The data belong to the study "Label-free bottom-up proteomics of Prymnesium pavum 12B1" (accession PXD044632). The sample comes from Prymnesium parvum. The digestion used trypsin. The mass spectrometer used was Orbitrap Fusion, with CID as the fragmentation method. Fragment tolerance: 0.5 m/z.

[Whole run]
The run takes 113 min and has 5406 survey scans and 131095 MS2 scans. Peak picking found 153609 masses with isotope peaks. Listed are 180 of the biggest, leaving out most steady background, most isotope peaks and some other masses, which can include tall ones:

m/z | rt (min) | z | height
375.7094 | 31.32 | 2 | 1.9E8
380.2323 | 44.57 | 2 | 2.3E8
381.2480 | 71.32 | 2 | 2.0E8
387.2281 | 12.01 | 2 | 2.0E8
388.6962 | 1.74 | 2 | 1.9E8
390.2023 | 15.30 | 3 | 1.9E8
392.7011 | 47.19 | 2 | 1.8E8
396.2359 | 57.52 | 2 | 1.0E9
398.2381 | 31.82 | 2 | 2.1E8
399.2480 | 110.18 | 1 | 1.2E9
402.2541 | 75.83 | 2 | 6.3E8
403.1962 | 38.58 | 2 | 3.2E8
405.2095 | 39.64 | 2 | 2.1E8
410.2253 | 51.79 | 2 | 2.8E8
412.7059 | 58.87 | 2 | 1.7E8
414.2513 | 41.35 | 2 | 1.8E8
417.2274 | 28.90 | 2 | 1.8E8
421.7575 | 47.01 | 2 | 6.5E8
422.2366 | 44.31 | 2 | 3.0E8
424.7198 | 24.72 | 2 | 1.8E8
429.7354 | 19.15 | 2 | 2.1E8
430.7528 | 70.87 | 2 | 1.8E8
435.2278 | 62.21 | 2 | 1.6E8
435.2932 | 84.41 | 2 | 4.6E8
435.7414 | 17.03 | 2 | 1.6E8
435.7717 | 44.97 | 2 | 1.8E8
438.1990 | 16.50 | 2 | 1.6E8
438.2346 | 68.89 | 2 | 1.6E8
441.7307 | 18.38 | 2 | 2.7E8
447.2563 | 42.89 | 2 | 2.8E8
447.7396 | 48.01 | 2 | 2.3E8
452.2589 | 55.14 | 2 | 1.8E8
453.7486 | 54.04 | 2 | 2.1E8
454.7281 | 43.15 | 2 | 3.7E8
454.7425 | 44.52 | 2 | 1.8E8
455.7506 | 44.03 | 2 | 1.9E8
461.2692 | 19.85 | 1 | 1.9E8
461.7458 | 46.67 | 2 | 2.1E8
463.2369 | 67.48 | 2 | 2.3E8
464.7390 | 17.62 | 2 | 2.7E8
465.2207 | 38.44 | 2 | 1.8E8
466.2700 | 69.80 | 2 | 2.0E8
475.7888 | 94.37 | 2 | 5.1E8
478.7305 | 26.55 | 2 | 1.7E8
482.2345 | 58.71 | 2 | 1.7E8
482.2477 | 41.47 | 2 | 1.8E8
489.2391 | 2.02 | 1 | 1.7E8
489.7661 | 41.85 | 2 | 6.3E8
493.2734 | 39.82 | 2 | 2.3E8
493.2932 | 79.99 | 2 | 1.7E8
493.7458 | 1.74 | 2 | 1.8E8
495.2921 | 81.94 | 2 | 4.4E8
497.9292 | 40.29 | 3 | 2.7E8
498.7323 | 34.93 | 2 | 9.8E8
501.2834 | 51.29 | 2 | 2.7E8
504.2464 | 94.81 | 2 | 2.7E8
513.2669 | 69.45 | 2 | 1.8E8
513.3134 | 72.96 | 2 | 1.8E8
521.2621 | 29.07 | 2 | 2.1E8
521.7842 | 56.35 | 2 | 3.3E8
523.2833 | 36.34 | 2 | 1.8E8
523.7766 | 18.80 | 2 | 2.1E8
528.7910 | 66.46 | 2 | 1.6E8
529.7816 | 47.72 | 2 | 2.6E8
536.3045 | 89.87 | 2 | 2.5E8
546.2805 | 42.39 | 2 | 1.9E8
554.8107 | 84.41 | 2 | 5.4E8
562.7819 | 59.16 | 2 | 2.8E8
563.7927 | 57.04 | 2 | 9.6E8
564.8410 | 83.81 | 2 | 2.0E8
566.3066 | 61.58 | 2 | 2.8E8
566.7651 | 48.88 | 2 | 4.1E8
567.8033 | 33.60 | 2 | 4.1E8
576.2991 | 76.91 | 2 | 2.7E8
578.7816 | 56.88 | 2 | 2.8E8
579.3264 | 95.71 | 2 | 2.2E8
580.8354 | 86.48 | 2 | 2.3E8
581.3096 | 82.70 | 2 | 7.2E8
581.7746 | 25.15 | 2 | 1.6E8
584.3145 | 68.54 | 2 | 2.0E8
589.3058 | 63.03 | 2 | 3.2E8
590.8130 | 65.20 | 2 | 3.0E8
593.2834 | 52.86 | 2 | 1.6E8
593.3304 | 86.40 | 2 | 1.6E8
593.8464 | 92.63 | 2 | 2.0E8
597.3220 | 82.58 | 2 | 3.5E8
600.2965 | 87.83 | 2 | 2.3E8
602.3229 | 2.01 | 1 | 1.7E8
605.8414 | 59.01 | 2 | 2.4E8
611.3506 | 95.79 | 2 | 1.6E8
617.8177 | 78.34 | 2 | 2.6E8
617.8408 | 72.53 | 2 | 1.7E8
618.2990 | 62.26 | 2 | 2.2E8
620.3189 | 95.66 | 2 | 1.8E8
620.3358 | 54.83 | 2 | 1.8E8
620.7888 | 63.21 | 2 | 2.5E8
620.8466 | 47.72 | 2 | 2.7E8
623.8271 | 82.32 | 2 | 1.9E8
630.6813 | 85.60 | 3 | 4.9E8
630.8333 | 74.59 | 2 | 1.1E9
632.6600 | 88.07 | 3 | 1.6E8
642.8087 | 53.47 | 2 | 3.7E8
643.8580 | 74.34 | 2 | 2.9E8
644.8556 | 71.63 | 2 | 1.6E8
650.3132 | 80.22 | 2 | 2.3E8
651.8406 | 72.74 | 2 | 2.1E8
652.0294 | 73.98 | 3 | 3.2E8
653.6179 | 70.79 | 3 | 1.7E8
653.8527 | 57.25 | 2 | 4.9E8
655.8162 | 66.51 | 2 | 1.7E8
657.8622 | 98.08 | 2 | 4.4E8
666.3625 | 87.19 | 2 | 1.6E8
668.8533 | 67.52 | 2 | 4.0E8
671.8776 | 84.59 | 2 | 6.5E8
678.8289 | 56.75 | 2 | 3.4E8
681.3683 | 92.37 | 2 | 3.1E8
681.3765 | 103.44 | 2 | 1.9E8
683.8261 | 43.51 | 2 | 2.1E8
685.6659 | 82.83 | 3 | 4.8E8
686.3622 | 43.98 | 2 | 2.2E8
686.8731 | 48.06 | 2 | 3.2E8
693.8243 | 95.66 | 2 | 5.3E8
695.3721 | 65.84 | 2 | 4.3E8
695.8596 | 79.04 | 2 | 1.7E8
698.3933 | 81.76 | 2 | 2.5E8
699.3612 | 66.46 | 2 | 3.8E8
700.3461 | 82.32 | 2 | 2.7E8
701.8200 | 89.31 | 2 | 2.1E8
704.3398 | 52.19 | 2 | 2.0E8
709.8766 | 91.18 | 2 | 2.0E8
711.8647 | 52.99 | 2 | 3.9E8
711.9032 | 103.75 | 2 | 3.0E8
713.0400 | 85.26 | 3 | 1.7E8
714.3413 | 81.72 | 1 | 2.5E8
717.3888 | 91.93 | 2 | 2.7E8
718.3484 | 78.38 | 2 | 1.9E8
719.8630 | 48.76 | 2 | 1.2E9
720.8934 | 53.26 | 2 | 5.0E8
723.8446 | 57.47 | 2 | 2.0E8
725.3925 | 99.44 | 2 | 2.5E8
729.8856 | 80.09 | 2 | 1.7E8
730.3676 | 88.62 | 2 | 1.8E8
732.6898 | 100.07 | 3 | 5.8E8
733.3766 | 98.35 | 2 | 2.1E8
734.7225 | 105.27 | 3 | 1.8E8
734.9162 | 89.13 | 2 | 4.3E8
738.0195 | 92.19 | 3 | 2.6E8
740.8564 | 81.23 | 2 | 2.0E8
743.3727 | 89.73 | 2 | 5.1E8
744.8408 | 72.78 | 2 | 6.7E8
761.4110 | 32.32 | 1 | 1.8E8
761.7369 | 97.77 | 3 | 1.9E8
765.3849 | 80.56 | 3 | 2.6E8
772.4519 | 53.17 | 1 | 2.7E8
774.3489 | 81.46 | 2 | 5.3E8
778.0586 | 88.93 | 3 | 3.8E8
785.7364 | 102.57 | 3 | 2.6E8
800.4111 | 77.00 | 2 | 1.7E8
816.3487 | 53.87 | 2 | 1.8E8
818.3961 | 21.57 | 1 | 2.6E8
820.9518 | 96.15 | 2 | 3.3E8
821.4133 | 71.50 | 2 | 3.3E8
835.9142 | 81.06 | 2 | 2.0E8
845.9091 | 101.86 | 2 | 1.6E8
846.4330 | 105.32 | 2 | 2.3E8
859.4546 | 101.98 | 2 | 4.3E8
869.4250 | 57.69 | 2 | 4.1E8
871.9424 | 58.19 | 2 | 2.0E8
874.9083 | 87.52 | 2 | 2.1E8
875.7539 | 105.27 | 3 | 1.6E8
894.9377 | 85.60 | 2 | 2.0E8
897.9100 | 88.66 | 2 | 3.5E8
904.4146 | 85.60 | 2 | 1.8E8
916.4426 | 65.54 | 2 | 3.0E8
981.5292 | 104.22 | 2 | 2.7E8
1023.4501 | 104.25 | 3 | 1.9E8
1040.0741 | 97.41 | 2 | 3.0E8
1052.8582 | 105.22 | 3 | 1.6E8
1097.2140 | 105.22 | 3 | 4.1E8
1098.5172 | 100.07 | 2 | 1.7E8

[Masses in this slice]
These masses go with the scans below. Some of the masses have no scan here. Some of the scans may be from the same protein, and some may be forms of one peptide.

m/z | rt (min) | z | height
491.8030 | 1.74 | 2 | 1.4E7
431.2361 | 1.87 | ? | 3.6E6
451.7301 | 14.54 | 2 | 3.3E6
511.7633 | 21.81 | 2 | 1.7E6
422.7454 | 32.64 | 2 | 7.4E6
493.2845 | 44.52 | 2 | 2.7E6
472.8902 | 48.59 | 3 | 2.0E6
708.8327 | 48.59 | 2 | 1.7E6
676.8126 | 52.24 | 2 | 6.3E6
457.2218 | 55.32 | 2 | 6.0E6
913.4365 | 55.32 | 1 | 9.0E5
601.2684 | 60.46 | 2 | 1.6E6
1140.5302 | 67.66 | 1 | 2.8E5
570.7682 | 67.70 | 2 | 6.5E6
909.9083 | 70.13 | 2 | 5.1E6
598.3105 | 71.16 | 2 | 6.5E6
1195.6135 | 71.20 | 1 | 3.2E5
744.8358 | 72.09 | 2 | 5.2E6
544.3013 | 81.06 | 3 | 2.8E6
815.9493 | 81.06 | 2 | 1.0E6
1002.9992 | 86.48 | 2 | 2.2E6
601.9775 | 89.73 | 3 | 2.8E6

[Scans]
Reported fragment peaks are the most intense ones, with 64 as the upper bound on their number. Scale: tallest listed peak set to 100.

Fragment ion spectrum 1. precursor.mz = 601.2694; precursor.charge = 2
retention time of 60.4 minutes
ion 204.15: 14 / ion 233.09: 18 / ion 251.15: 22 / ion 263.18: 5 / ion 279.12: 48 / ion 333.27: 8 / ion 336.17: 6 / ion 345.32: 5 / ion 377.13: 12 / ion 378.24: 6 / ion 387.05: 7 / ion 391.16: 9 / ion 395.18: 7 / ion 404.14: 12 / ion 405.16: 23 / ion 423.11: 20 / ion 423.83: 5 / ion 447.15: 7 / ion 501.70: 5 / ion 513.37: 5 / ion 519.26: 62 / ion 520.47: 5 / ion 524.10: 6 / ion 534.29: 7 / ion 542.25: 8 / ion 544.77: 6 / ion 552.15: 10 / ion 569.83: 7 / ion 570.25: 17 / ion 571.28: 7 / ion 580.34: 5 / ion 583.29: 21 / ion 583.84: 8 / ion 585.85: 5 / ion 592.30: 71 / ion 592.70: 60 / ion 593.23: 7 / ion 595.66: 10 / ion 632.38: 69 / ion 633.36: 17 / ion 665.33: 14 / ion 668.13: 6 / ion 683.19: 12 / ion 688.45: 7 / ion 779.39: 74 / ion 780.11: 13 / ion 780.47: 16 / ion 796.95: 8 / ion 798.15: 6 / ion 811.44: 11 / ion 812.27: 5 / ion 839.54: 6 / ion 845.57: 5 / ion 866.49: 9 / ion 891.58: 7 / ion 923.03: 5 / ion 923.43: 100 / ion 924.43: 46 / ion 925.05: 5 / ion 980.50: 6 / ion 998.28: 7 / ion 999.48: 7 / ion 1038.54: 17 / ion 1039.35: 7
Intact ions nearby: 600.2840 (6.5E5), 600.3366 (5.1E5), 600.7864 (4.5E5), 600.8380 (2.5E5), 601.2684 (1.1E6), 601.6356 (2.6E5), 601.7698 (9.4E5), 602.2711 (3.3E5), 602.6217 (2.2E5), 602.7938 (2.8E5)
Ion assignments: 204.15 (y2 +GK) | 333.27 (y3 +E) | 404.14 (y4 +A) | 519.26 (y5 +D) | 632.38 (y6 +I) | 779.39 (y7 +F) | 866.49 (y8 +S) | 923.43 (y9 +G) | 1038.54 (y10 +D) | 279.12 (b2 +YD) | 336.17 (b3 +G) | 423.11 (b4 +S) | 570.25 (b5 +F) | 683.19 (b6 +I) | 998.28 (b9 +DAE) | 405.16 (b4-H2O) | 552.15 (b5-H2O) | 665.33 (b6-H2O) | 980.50 (b9-H2O) | 251.15 (a2) | 395.18 (a4) | 542.25 (a5) | 592.30 (parent-H2O++) | 571.28 (b5 13C) | 633.36 (y6 13C) | 924.43 (y9 13C) | 1039.35 (y10 13C)
Plausible peptides: {"YDGSFIDAEGK": 0.99}
Source protein: Glutamate synthase (AB1Y20_009797, A0AB34K6B4)

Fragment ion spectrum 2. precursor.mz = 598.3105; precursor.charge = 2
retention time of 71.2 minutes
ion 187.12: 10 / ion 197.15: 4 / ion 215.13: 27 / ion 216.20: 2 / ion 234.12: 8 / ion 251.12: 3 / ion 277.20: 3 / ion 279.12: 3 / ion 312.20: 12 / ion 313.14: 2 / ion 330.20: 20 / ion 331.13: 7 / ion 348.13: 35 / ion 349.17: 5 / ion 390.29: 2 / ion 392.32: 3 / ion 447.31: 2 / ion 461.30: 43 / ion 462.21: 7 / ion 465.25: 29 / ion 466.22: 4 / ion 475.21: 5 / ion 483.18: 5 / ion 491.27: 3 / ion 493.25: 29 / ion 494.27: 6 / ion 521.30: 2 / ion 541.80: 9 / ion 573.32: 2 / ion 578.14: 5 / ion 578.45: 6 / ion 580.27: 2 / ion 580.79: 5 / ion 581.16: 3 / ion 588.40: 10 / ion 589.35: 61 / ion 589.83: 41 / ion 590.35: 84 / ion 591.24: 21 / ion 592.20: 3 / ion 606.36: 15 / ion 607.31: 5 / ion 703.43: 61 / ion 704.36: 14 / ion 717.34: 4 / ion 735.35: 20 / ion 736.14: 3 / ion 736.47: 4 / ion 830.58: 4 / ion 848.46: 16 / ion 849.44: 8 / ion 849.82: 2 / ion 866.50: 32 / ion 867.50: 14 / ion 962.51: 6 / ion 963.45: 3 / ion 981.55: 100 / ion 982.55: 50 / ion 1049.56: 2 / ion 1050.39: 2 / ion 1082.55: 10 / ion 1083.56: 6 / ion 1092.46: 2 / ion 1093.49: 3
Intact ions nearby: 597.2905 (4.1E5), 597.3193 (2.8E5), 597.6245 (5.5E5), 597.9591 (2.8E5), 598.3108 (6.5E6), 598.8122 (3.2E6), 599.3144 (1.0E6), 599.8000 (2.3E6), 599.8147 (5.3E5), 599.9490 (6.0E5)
Ion assignments: 234.12 (y2 +SK) | 348.13 (y3 +N) | 461.30 (y4 +I) | 590.35 (y5 +E) | 703.43 (y6 +L) | 866.50 (y7 +Y) | 981.55 (y8 +D) | 491.27 (y8++) | 1082.55 (y9 +T) | 541.80 (y9++) | 215.13 (b2 +LT) | 330.20 (b3 +D) | 493.25 (b4 +Y) | 606.36 (b5 +L) | 735.35 (b6 +E) | 848.46 (b7 +I) | 962.51 (b8 +N) | 1049.56 (b9 +S) | 573.32 (y5-NH3) | 197.15 (b2-H2O) | 312.20 (b3-H2O) | 475.21 (b4-H2O) | 588.40 (b5-H2O) | 717.34 (b6-H2O) | 830.58 (b7-H2O) | 187.12 (a2) | 465.25 (a4) | 589.35 (parent-H2O++) | 462.21 (y4 13C) | 494.27 (b4 13C) | 591.24 (y5 13C) | 607.31 (b5 13C) | 704.36 (y6 13C) | 867.50 (y7 13C) | 982.55 (y8 13C) | 1083.56 (y9 13C)
Plausible peptides: {"LTDYLEINSK": 0.99}
Source protein: Glutamate synthase (AB1Y20_009797, A0AB34K6B4)

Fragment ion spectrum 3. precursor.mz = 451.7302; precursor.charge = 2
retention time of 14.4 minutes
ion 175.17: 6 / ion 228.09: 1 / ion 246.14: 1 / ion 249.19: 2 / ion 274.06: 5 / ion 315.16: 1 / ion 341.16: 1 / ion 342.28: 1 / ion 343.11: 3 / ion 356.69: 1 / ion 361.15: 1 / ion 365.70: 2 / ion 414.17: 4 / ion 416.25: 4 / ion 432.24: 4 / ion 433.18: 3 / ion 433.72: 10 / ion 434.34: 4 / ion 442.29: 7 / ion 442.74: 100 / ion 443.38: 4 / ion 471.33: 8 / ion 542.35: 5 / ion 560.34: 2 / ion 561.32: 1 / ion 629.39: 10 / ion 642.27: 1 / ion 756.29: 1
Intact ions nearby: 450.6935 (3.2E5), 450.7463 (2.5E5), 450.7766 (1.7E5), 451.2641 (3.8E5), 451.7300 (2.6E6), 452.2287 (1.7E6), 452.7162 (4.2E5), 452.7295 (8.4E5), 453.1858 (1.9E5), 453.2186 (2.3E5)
Ion assignments: 471.33 (y4) | 542.35 (y5 +A) | 629.39 (y6 +S) | 365.70 (y7++ +T) | 274.06 (b3 +DGT) | 361.15 (b4 +S) | 432.24 (b5 +A) | 343.11 (b4-H2O) | 414.17 (b5-H2O) | 246.14 (a3) | 442.74 (parent-H2O++)
Plausible peptides: {"DGTSAPINK": 0.99}
Source protein: Glutamate synthase (AB1Y20_009797, A0AB34K6B4)

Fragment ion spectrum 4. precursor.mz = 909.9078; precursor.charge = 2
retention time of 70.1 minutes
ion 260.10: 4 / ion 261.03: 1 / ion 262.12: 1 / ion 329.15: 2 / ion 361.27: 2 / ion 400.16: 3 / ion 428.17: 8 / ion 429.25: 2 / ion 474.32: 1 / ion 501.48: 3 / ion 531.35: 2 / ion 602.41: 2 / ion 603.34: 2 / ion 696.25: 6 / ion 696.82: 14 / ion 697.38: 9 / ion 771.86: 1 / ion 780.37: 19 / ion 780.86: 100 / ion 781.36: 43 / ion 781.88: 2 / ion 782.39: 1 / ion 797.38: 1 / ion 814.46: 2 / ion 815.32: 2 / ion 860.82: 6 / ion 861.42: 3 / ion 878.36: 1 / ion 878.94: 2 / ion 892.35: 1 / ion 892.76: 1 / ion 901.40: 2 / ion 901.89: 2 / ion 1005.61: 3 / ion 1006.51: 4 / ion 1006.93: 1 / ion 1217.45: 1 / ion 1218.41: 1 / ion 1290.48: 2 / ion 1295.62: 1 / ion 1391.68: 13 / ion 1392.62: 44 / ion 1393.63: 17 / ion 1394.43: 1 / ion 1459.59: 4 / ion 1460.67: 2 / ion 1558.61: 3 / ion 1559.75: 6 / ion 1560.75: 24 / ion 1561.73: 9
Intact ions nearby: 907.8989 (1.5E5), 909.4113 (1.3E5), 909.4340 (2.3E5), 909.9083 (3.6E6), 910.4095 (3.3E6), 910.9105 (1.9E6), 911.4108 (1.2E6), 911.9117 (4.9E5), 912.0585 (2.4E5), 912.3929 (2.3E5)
Ion assignments: 361.27 (y3 +VDK) | 474.32 (y4 +L) | 531.35 (y5 +G) | 602.41 (y6 +A) | 861.42 (y8 +C[Carbamidomethyl]V) | 1005.61 (y10 +GS) | 1391.68 (y13 +PC[Carbamidomethyl]E) | 696.25 (y13++) | 1559.75 (y15 +PA) | 780.86 (y15++) | 260.10 (b2 +VC[Carbamidomethyl]) | 428.17 (b4 +PA) | 1217.45 (b11) | 329.15 (a3) | 400.16 (a4) | 429.25 (b4 13C) | 1218.41 (b11 13C)
Plausible peptides: {"VC[Carbamidomethyl]PAPC[Carbamidomethyl]EGSC[Carbamidomethyl]VAGLVDK": 0.99}
Source protein: Glutamate synthase (AB1Y20_009797, A0AB34K6B4)

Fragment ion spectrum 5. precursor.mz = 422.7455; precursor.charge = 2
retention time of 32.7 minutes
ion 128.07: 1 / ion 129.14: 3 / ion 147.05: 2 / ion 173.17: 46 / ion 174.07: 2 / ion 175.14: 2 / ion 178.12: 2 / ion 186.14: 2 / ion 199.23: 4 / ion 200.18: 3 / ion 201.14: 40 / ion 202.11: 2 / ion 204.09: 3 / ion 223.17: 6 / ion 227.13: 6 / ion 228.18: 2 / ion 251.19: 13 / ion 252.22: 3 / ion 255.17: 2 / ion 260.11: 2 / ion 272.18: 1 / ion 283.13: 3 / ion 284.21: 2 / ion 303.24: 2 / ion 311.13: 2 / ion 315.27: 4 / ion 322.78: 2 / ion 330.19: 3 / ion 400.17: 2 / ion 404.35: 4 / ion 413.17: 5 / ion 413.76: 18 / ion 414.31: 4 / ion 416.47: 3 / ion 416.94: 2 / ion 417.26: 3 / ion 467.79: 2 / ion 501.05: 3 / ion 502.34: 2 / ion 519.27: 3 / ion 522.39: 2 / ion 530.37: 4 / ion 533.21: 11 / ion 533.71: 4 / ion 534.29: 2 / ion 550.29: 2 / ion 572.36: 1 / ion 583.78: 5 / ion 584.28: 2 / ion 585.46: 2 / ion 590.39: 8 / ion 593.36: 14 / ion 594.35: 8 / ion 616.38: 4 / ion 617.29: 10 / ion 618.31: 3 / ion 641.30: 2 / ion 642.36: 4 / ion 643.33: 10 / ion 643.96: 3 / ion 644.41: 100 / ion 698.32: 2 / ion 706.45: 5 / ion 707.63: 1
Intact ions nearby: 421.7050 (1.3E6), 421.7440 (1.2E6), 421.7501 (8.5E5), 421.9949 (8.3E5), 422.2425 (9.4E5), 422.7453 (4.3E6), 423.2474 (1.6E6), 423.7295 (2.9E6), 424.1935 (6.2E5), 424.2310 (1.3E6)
Ion assignments: 204.09 (y2 +GK) | 417.26 (y4 +NV) | 530.37 (y5 +I) | 644.41 (y6 +N) | 201.14 (b2 +TV) | 315.27 (b3 +N) | 129.14 (y1-H2O) | 186.14 (y2-H2O) | 173.17 (a2) | 413.76 (parent-H2O++)
Plausible peptides: {"TVNINVGK": 0.99}
Source protein: Glutamate synthase (AB1Y20_009797, A0AB34K6B4)

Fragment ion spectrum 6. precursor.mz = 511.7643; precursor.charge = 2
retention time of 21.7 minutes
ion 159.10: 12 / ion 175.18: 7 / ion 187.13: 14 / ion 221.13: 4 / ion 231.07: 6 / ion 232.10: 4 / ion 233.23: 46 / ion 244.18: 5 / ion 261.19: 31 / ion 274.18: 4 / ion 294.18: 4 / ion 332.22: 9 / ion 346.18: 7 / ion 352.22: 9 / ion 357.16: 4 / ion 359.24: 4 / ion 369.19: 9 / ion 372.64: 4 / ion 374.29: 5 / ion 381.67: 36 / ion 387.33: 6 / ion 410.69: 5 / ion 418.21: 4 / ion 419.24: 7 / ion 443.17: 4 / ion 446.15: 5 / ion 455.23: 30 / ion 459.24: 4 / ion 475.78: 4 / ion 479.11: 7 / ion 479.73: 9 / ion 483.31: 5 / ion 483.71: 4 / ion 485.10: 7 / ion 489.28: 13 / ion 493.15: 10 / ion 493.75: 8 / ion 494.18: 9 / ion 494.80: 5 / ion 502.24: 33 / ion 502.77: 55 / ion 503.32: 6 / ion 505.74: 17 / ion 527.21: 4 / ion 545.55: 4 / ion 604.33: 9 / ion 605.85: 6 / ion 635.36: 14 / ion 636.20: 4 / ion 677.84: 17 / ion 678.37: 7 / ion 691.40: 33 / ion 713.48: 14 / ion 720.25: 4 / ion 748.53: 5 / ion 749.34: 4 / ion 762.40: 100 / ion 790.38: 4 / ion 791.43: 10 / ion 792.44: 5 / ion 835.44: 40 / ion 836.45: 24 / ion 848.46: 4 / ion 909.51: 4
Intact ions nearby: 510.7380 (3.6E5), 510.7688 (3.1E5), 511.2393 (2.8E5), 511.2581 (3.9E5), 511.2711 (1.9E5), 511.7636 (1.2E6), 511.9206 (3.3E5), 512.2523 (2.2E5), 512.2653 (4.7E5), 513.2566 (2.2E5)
Ion assignments: 175.18 (y1 +R) | 374.29 (y3 +AK) | 489.28 (y4 +D) | 604.33 (y5 +D) | 691.40 (y6 +S) | 346.18 (y6++) | 762.40 (y7 +A) | 381.67 (y7++) | 909.51 (y8 +F) | 455.23 (y8++) | 261.19 (b2 +LF) | 332.22 (b3 +A) | 419.24 (b4 +S) | 720.25 (b7 +DDA) | 848.46 (b8 +K) | 357.16 (y3-NH3) | 233.23 (a2) | 502.77 (parent-H2O++)
Plausible peptides: {"LFASDDAKR": 0.99}
Source protein: Glutamate synthase (AB1Y20_009797, A0AB34K6B4)

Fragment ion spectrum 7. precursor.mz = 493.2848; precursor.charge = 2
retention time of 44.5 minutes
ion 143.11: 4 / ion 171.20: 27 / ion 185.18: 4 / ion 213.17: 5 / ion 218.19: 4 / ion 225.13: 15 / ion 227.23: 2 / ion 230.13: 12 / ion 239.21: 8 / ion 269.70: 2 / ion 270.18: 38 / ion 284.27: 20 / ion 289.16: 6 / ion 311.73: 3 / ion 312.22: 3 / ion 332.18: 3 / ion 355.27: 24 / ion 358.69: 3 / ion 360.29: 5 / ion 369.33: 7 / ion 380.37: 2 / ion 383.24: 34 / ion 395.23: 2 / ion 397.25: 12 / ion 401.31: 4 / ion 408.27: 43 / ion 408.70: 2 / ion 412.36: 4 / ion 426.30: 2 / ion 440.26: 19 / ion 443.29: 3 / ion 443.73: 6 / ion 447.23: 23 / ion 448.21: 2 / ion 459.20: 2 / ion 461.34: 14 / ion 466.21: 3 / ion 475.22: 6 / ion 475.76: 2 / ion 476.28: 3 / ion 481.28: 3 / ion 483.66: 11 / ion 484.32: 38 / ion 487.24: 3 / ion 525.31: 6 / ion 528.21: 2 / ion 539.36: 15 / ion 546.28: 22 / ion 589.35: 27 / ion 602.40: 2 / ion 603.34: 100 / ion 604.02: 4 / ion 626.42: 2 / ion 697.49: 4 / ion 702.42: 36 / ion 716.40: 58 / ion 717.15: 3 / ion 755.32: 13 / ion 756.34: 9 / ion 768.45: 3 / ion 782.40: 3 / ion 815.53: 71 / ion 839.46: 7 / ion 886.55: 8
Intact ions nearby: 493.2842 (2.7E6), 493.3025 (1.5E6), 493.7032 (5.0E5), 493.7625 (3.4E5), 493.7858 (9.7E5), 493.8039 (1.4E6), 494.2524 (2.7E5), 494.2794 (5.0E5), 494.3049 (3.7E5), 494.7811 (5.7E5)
Ion assignments: 332.18 (y4) | 447.23 (y5 +D) | 716.40 (y8 +VGL) | 358.69 (y8++) | 815.53 (y9 +V) | 171.20 (b2 +AV) | 270.18 (b3 +V) | 369.33 (b4 +V) | 426.30 (b5 +G) | 539.36 (b6 +L) | 782.40 (b9 +DGA) | 839.46 (b10 +G) | 143.11 (a2) | 626.42 (a7) | 408.27 (y9++ or b5-H2O) | 484.32 (parent-H2O++) | 448.21 (y5 13C)
Plausible peptides: {"AVVVGLDGAGK": 0.98}
Source protein: ADP-ribosylation factor-like protein 6 (AB1Y20_002809, A0AB34J907)

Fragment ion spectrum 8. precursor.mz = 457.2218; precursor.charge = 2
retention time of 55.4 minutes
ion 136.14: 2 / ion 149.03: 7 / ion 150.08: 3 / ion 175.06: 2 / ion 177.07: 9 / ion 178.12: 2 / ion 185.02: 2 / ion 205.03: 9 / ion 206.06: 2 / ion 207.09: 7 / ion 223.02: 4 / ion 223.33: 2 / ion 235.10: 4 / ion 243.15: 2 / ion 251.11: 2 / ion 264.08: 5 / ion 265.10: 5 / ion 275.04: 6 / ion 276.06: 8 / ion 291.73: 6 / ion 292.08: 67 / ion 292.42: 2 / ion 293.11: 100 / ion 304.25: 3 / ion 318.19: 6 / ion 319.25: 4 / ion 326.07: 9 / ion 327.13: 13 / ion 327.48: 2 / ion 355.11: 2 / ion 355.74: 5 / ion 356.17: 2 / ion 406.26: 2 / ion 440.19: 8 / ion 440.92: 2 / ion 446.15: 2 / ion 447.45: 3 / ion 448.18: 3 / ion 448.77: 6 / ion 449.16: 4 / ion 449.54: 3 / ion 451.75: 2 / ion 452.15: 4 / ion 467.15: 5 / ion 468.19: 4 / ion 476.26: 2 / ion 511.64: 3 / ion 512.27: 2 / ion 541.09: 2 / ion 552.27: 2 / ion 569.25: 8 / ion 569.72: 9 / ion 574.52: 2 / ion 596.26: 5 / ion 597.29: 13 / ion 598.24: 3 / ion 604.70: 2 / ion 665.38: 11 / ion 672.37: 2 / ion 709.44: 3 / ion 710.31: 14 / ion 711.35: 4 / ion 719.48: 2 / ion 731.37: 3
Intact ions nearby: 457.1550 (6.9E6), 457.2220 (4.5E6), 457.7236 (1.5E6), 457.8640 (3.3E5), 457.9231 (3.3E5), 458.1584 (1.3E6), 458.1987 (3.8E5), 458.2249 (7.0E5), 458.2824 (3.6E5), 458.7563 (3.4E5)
Ion assignments: 304.25 (y2 +ER) | 467.15 (y3 +Y) | 596.26 (y4 +E) | 709.44 (y5 +I) | 205.03 (b2 +GF) | 318.19 (b3 +I) | 177.07 (a2)
Plausible peptides: {"GFIEYER": 0.90}
Source protein: Glutamate synthase (AB1Y20_009797, A0AB34K6B4)

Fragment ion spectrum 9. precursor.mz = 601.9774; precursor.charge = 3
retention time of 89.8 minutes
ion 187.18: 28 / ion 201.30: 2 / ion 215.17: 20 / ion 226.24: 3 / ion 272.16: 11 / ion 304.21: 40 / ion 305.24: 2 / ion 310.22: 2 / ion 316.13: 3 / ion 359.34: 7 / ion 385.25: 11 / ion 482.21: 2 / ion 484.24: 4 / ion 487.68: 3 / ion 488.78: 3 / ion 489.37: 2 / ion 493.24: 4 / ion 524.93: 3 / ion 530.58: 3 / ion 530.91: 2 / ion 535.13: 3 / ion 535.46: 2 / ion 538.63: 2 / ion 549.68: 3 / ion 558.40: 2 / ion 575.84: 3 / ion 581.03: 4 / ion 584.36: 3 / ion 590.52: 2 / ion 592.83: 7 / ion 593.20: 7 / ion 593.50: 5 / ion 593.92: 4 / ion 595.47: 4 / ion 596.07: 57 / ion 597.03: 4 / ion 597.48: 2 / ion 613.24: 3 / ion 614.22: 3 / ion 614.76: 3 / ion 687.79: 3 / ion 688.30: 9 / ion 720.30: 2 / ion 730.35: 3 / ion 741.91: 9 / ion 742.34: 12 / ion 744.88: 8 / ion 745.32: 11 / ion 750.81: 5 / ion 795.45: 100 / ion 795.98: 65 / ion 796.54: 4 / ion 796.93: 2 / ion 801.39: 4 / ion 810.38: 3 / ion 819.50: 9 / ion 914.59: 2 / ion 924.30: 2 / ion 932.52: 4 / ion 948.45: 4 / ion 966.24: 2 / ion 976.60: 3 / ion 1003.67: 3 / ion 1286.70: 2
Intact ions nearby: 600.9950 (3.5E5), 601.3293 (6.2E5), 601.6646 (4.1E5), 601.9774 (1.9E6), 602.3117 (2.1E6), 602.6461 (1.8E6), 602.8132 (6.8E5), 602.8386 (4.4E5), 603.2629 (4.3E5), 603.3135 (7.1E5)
Ion assignments: 304.21 (y2 +ER) | 613.24 (y5 +PPD) | 493.24 (y8++ +FPK) | 687.79 (y11++ +FEL) | 745.32 (y12++ +N) | 795.45 (y13++ +T) | 215.17 (b2 +TL) | 316.13 (b3 +T) | 819.50 (b7) | 741.91 (b13-H2O++) | 187.18 (a2) | 596.07 (parent-H2O+++)
Plausible peptides: {"TLTNFELFPKPPDER": 0.99}
Source protein: Glutamate synthase (AB1Y20_009797, A0AB34K6B4)

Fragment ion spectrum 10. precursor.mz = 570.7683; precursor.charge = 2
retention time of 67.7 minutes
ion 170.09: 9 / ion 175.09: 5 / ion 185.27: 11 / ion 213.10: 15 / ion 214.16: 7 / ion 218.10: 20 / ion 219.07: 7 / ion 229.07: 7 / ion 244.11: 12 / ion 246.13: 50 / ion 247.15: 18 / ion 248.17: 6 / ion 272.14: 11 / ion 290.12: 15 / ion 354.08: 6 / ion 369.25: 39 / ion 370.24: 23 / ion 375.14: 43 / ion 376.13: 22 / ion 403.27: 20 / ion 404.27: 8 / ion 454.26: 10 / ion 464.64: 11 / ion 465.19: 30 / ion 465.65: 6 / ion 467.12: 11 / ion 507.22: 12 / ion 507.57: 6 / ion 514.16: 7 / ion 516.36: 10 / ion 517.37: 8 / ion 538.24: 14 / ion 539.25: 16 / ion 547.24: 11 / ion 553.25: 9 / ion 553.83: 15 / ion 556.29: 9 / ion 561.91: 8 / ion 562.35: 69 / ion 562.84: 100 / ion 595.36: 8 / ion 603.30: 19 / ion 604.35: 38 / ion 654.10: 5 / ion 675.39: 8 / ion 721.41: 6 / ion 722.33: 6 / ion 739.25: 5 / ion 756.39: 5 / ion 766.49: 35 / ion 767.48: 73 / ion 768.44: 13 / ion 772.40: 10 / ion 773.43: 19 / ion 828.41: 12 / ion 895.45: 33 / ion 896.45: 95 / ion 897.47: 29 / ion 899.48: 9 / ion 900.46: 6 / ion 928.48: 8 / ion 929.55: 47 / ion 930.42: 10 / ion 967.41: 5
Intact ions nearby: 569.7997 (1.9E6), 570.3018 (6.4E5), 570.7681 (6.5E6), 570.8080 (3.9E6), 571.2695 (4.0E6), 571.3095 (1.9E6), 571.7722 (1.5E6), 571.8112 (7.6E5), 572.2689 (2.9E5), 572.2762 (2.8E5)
Ion assignments: 175.09 (y1 +R) | 290.12 (y2 +D) | 403.27 (y3 +I) | 516.36 (y4 +I) | 603.30 (y5 +S) | 766.49 (y6 +Y) | 895.45 (y7 +E) | 246.13 (b2 +NM) | 375.14 (b3 +E) | 538.24 (b4 +Y) | 272.14 (y2-H2O) | 229.07 (b2-NH3) | 721.41 (b6-NH3) | 218.10 (a2) | 561.91 (parent-H2O++)
Plausible peptides: {"NMEYSIIDR": 0.99}
Source protein: Glutamate synthase (AB1Y20_009797, A0AB34K6B4)

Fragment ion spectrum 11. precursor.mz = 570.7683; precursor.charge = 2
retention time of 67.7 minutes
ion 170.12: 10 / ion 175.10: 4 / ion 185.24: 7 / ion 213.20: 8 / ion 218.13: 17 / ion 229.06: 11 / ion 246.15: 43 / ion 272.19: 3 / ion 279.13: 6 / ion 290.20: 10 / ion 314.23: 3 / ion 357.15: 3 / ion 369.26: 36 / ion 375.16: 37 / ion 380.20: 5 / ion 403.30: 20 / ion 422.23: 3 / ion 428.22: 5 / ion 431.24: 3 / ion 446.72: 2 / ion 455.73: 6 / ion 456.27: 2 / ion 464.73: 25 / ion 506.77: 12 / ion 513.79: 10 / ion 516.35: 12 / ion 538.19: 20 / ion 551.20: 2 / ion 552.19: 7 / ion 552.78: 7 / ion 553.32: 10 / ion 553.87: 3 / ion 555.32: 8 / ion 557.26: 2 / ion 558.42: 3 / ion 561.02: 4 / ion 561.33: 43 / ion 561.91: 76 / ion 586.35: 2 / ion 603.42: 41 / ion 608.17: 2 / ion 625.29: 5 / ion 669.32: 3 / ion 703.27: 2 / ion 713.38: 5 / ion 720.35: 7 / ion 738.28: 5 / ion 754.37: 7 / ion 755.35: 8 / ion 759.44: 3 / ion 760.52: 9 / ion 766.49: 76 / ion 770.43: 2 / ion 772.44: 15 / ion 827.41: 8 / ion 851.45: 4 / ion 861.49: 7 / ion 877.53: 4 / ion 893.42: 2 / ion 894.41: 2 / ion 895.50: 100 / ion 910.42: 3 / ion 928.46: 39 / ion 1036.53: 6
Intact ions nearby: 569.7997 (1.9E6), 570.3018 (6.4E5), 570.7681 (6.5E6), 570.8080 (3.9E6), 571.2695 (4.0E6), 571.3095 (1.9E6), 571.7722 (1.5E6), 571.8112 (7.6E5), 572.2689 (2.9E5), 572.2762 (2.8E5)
Same precursor as scan 10 and at about the same time. Shared peaks include that scan's b4, y1, y2, y3, y4, y5, y6 and y7.
Ion assignments: 175.10 (y1 +R) | 290.20 (y2 +D) | 403.30 (y3 +I) | 516.35 (y4 +I) | 603.42 (y5 +S) | 766.49 (y6 +Y) | 895.50 (y7 +E) | 513.79 (y8++ +M) | 246.15 (b2 +NM) | 375.16 (b3 +E) | 538.19 (b4 +Y) | 625.29 (b5 +S) | 738.28 (b6 +I) | 851.45 (b7 +I) | 272.19 (y2-H2O) | 586.35 (y5-NH3) | 877.53 (y7-H2O) | 229.06 (b2-NH3) | 357.15 (b3-H2O) | 608.17 (b5-NH3) | 720.35 (b6-H2O) | 218.13 (a2) | 561.91 (parent-H2O++)
Plausible peptides: {"NMEYSIIDR": 0.99}
Source protein: Glutamate synthase (AB1Y20_009797, A0AB34K6B4)

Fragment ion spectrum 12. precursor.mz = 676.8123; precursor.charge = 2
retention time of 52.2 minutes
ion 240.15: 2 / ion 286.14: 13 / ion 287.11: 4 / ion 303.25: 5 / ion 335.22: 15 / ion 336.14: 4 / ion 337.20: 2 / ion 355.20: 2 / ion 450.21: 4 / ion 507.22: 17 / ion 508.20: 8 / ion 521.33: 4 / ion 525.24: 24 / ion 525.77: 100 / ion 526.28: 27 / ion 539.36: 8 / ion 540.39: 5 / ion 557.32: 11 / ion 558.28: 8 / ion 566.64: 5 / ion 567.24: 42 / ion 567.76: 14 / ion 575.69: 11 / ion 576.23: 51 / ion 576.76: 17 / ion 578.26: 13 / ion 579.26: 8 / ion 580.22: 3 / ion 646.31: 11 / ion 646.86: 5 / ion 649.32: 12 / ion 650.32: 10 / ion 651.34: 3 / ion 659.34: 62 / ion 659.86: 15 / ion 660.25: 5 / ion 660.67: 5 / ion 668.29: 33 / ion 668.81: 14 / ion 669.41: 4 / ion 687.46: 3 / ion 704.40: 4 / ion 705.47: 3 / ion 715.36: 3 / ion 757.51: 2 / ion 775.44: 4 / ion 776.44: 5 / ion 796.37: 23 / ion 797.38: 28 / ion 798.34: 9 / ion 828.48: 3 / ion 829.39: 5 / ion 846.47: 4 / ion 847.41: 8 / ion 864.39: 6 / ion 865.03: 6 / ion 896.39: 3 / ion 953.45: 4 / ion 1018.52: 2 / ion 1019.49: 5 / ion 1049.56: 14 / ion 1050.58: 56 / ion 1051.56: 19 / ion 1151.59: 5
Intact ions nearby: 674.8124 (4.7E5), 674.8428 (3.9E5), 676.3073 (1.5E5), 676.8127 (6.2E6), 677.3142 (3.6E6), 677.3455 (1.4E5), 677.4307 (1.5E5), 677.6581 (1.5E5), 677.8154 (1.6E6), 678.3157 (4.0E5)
Ion assignments: 335.22 (y2 +C[Carbamidomethyl]R) | 450.21 (y3 +D) | 507.22 (y4 +G) | 578.26 (y5 +A) | 649.32 (y6 +A) | 796.37 (y7 +F) | 1049.56 (y10 +PGV) | 525.24 (y10++) | 576.23 (y11++ +T) | 557.32 (b6) | 704.40 (b7 +F) | 775.44 (b8 +A) | 846.47 (b9 +A) | 1018.52 (b11 +GD) | 286.14 (b3-H2O) | 539.36 (b6-H2O) | 757.51 (b8-H2O) | 828.48 (b9-H2O) | 668.29 (parent-H2O++)
Plausible peptides: {"TTTPGVFAAGDC[Carbamidomethyl]R": 0.99}
Source protein: Glutamate synthase (AB1Y20_009797, A0AB34K6B4)

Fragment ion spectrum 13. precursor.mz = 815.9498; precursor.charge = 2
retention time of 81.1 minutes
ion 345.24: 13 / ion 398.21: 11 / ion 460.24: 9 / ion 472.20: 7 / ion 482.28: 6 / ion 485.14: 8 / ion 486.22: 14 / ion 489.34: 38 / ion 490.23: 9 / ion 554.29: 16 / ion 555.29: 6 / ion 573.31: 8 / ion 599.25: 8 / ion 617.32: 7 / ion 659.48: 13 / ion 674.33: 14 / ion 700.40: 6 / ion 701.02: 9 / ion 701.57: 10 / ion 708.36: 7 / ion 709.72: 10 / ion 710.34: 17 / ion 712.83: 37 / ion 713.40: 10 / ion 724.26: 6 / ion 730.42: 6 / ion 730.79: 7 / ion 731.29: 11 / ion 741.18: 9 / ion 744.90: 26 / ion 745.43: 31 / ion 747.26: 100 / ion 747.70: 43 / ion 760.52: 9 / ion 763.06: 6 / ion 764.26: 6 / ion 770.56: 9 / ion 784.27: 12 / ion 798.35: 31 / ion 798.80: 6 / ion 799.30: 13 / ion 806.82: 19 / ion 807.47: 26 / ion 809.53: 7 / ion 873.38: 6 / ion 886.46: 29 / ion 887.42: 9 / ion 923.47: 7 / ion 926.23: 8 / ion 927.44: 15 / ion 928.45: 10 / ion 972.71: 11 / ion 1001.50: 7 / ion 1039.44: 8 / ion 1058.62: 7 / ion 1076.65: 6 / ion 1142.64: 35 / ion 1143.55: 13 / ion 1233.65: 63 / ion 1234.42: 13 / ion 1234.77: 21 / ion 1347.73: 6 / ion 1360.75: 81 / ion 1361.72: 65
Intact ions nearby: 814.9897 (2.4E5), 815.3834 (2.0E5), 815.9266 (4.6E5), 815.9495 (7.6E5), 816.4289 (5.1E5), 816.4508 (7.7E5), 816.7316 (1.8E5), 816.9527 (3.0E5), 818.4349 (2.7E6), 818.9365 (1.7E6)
Ion assignments: 489.34 (y4) | 659.48 (y6 +GI) | 923.47 (y8 +TY) | 1360.75 (y13) | 744.90 (y14++ +K) | 482.28 (b6) | 708.36 (b8 +LL) | 809.53 (b9 +T) | 972.71 (b10 +Y) | 1142.64 (b12 +GI) | 472.20 (y4-NH3) | 806.82 (parent-H2O++) | 490.23 (y4 13C) | 1143.55 (b12 13C) | 1361.72 (y13 13C)
Plausible peptides: {"AAKPGGLLTYGIPNMK": 0.90}
Source protein: Glutamate synthase (AB1Y20_009797, A0AB34K6B4)

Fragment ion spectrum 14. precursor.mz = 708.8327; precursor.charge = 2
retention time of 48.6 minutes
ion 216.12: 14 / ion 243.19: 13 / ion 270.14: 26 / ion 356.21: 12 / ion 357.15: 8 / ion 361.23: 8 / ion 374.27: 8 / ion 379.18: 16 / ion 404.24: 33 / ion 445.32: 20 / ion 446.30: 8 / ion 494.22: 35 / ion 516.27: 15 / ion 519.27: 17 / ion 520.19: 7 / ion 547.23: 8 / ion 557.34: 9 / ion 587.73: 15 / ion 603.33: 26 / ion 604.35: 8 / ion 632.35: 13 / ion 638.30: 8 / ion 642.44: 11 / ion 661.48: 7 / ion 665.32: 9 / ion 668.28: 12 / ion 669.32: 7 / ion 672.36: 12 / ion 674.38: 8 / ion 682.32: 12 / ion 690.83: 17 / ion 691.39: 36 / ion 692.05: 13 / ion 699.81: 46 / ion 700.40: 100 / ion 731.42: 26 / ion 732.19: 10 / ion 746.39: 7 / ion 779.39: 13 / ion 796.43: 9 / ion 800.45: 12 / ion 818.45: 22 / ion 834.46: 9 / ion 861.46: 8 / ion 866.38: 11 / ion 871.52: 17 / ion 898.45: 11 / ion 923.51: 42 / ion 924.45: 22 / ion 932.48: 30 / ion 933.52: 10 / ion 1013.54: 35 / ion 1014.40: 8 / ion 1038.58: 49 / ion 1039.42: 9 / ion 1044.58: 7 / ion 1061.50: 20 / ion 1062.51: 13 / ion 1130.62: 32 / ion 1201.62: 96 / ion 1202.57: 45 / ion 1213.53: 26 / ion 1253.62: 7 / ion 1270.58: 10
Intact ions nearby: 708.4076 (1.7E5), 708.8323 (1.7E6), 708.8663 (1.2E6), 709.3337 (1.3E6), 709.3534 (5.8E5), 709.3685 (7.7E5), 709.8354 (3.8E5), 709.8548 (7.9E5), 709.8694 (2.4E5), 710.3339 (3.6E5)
Relative to scan 1, this peptide measures about 215.13 Da heavier. Recurring here: that scan's y4, y5, y6, y7, y8, y9 and y10. Shifted by that mass: that scan's b2 to 494.22 (b4 here), b4 to 638.30 (b6 here), b6 to 898.45 (b8 here), b9 to 1213.53 (b11 here).
Ion assignments: 404.24 (y4) | 519.27 (y5 +D) | 632.35 (y6 +I) | 779.39 (y7 +F) | 866.38 (y8 +S) | 923.51 (y9 +G) | 1038.58 (y10 +D) | 1201.62 (y11 +Y) | 665.32 (y12++ +K) | 216.12 (b2 +SK) | 379.18 (b3 +Y) | 494.22 (b4 +D) | 638.30 (b6 +GS) | 898.45 (b8 +FI) | 1013.54 (b9 +D) | 1213.53 (b11 +AE) | 1270.58 (b12 +G) | 361.23 (b3-H2O) | 1253.62 (b12-NH3) | 699.81 (parent-H2O++) | 520.19 (y5 13C) | 924.45 (y9 13C) | 1014.40 (b9 13C) | 1039.42 (y10 13C) | 1202.57 (y11 13C)
Plausible peptides: {"SKYDGSFIDAEGK": 0.99}
Source protein: Glutamate synthase (AB1Y20_009797, A0AB34K6B4)

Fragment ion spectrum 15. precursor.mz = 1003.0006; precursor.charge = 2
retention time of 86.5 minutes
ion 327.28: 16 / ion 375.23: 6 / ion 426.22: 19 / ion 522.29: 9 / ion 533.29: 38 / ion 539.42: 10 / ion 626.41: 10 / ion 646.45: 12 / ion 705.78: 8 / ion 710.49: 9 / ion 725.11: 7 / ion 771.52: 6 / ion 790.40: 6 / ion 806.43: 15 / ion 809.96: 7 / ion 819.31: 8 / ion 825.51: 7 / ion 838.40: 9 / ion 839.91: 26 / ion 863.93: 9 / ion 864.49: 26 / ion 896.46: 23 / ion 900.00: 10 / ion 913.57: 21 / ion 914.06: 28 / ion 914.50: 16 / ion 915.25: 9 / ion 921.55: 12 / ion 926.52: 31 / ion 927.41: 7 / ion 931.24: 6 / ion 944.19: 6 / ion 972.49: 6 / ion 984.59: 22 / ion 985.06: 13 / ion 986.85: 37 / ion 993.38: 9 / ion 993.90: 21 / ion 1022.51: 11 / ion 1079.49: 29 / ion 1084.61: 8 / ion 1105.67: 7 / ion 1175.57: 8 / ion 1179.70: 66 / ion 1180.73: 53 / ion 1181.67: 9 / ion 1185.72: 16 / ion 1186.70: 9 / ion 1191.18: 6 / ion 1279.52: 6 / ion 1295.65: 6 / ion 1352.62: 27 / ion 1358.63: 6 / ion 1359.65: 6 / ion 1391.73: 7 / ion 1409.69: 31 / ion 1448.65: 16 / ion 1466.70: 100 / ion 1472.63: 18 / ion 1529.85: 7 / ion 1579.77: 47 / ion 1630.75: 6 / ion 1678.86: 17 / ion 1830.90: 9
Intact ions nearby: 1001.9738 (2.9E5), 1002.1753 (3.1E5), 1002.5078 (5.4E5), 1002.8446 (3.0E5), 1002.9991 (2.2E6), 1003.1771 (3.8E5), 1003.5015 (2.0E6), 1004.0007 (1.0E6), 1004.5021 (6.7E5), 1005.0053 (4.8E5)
Ion assignments: 375.23 (y3 +SLR) | 533.29 (y5 +GT) | 646.45 (y6 +I) | 806.43 (y7 +C[Carbamidomethyl]) | 921.55 (y8 +D) | 1022.51 (y9 +T) | 1079.49 (y10 +G) | 1295.65 (y12 +DT) | 1352.62 (y13 +G) | 1409.69 (y14 +G) | 1466.70 (y15 +G) | 1579.77 (y16 +I) | 790.40 (y16++) | 1678.86 (y17 +V) | 839.91 (y17++) | 896.46 (y18++ +I) | 327.28 (b3 +NVI) | 426.22 (b4 +V) | 539.42 (b5 +I) | 710.49 (b8 +GGG) | 825.51 (b9 +D) | 926.52 (b10 +T) | 1084.61 (b12 +GT) | 1359.65 (b14 +DC[Carbamidomethyl]) | 1472.63 (b15 +I) | 1529.85 (b16 +G) | 1630.75 (b17 +T) | 1830.90 (b19 +SL) | 1391.73 (y14-H2O) | 1448.65 (y15-H2O) | 522.29 (b5-NH3) | 993.90 (parent-H2O++) | 927.41 (b10 13C)
Plausible peptides: {"NVIVIGGGDTGTDC[Carbamidomethyl]IGTSLR": 0.99}
Source protein: Glutamate synthase (AB1Y20_009797, A0AB34K6B4)

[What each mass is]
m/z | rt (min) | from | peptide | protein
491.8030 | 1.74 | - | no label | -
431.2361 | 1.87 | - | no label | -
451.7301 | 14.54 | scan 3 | DGTSAPINK | Glutamate synthase (A0AB34K6B4)
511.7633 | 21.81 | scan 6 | LFASDDAKR | Glutamate synthase (A0AB34K6B4)
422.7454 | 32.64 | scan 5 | TVNINVGK | Glutamate synthase (A0AB34K6B4)
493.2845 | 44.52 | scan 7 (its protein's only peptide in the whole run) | AVVVGLDGAGK | ADP-ribosylation factor-like protein 6 (A0AB34J907) (rests on one peptide)
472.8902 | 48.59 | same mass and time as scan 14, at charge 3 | SKYDGSFIDAEGK | Glutamate synthase (A0AB34K6B4)
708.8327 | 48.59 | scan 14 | SKYDGSFIDAEGK | Glutamate synthase (A0AB34K6B4)
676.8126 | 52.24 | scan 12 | TTTPGVFAAGDC[Carbamidomethyl]R | Glutamate synthase (A0AB34K6B4)
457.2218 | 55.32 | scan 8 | GFIEYER | Glutamate synthase (A0AB34K6B4)
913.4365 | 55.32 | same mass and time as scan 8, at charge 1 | GFIEYER | Glutamate synthase (A0AB34K6B4)
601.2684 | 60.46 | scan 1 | YDGSFIDAEGK | Glutamate synthase (A0AB34K6B4)
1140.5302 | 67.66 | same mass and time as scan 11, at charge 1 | NMEYSIIDR | Glutamate synthase (A0AB34K6B4)
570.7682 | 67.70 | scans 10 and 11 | NMEYSIIDR | Glutamate synthase (A0AB34K6B4)
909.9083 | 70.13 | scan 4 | VC[Carbamidomethyl]PAPC[Carbamidomethyl]EGSC[Carbamidomethyl]VAGLVDK | Glutamate synthase (A0AB34K6B4)
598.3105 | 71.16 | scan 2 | LTDYLEINSK | Glutamate synthase (A0AB34K6B4)
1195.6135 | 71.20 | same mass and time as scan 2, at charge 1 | LTDYLEINSK | Glutamate synthase (A0AB34K6B4)
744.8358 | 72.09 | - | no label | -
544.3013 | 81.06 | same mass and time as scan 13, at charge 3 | AAKPGGLLTYGIPNMK | Glutamate synthase (A0AB34K6B4)
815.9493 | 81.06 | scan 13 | AAKPGGLLTYGIPNMK | Glutamate synthase (A0AB34K6B4)
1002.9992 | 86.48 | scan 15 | NVIVIGGGDTGTDC[Carbamidomethyl]IGTSLR | Glutamate synthase (A0AB34K6B4)
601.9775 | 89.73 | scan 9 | TLTNFELFPKPPDER | Glutamate synthase (A0AB34K6B4)

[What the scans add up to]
- Scans 1, 2, 3, 4, 5, 6, 8, 9, 10, 11, 12, 13, 14 and 15: 13 peptides of Glutamate synthase (AB1Y20_009797, A0AB34K6B4). These scans cover residues 25-33, 36-42, 54-63, 128-144, 150-158, 208-223, 299-307, 312-344, 349-363, 416-423 and 478-490 of its 520 residues.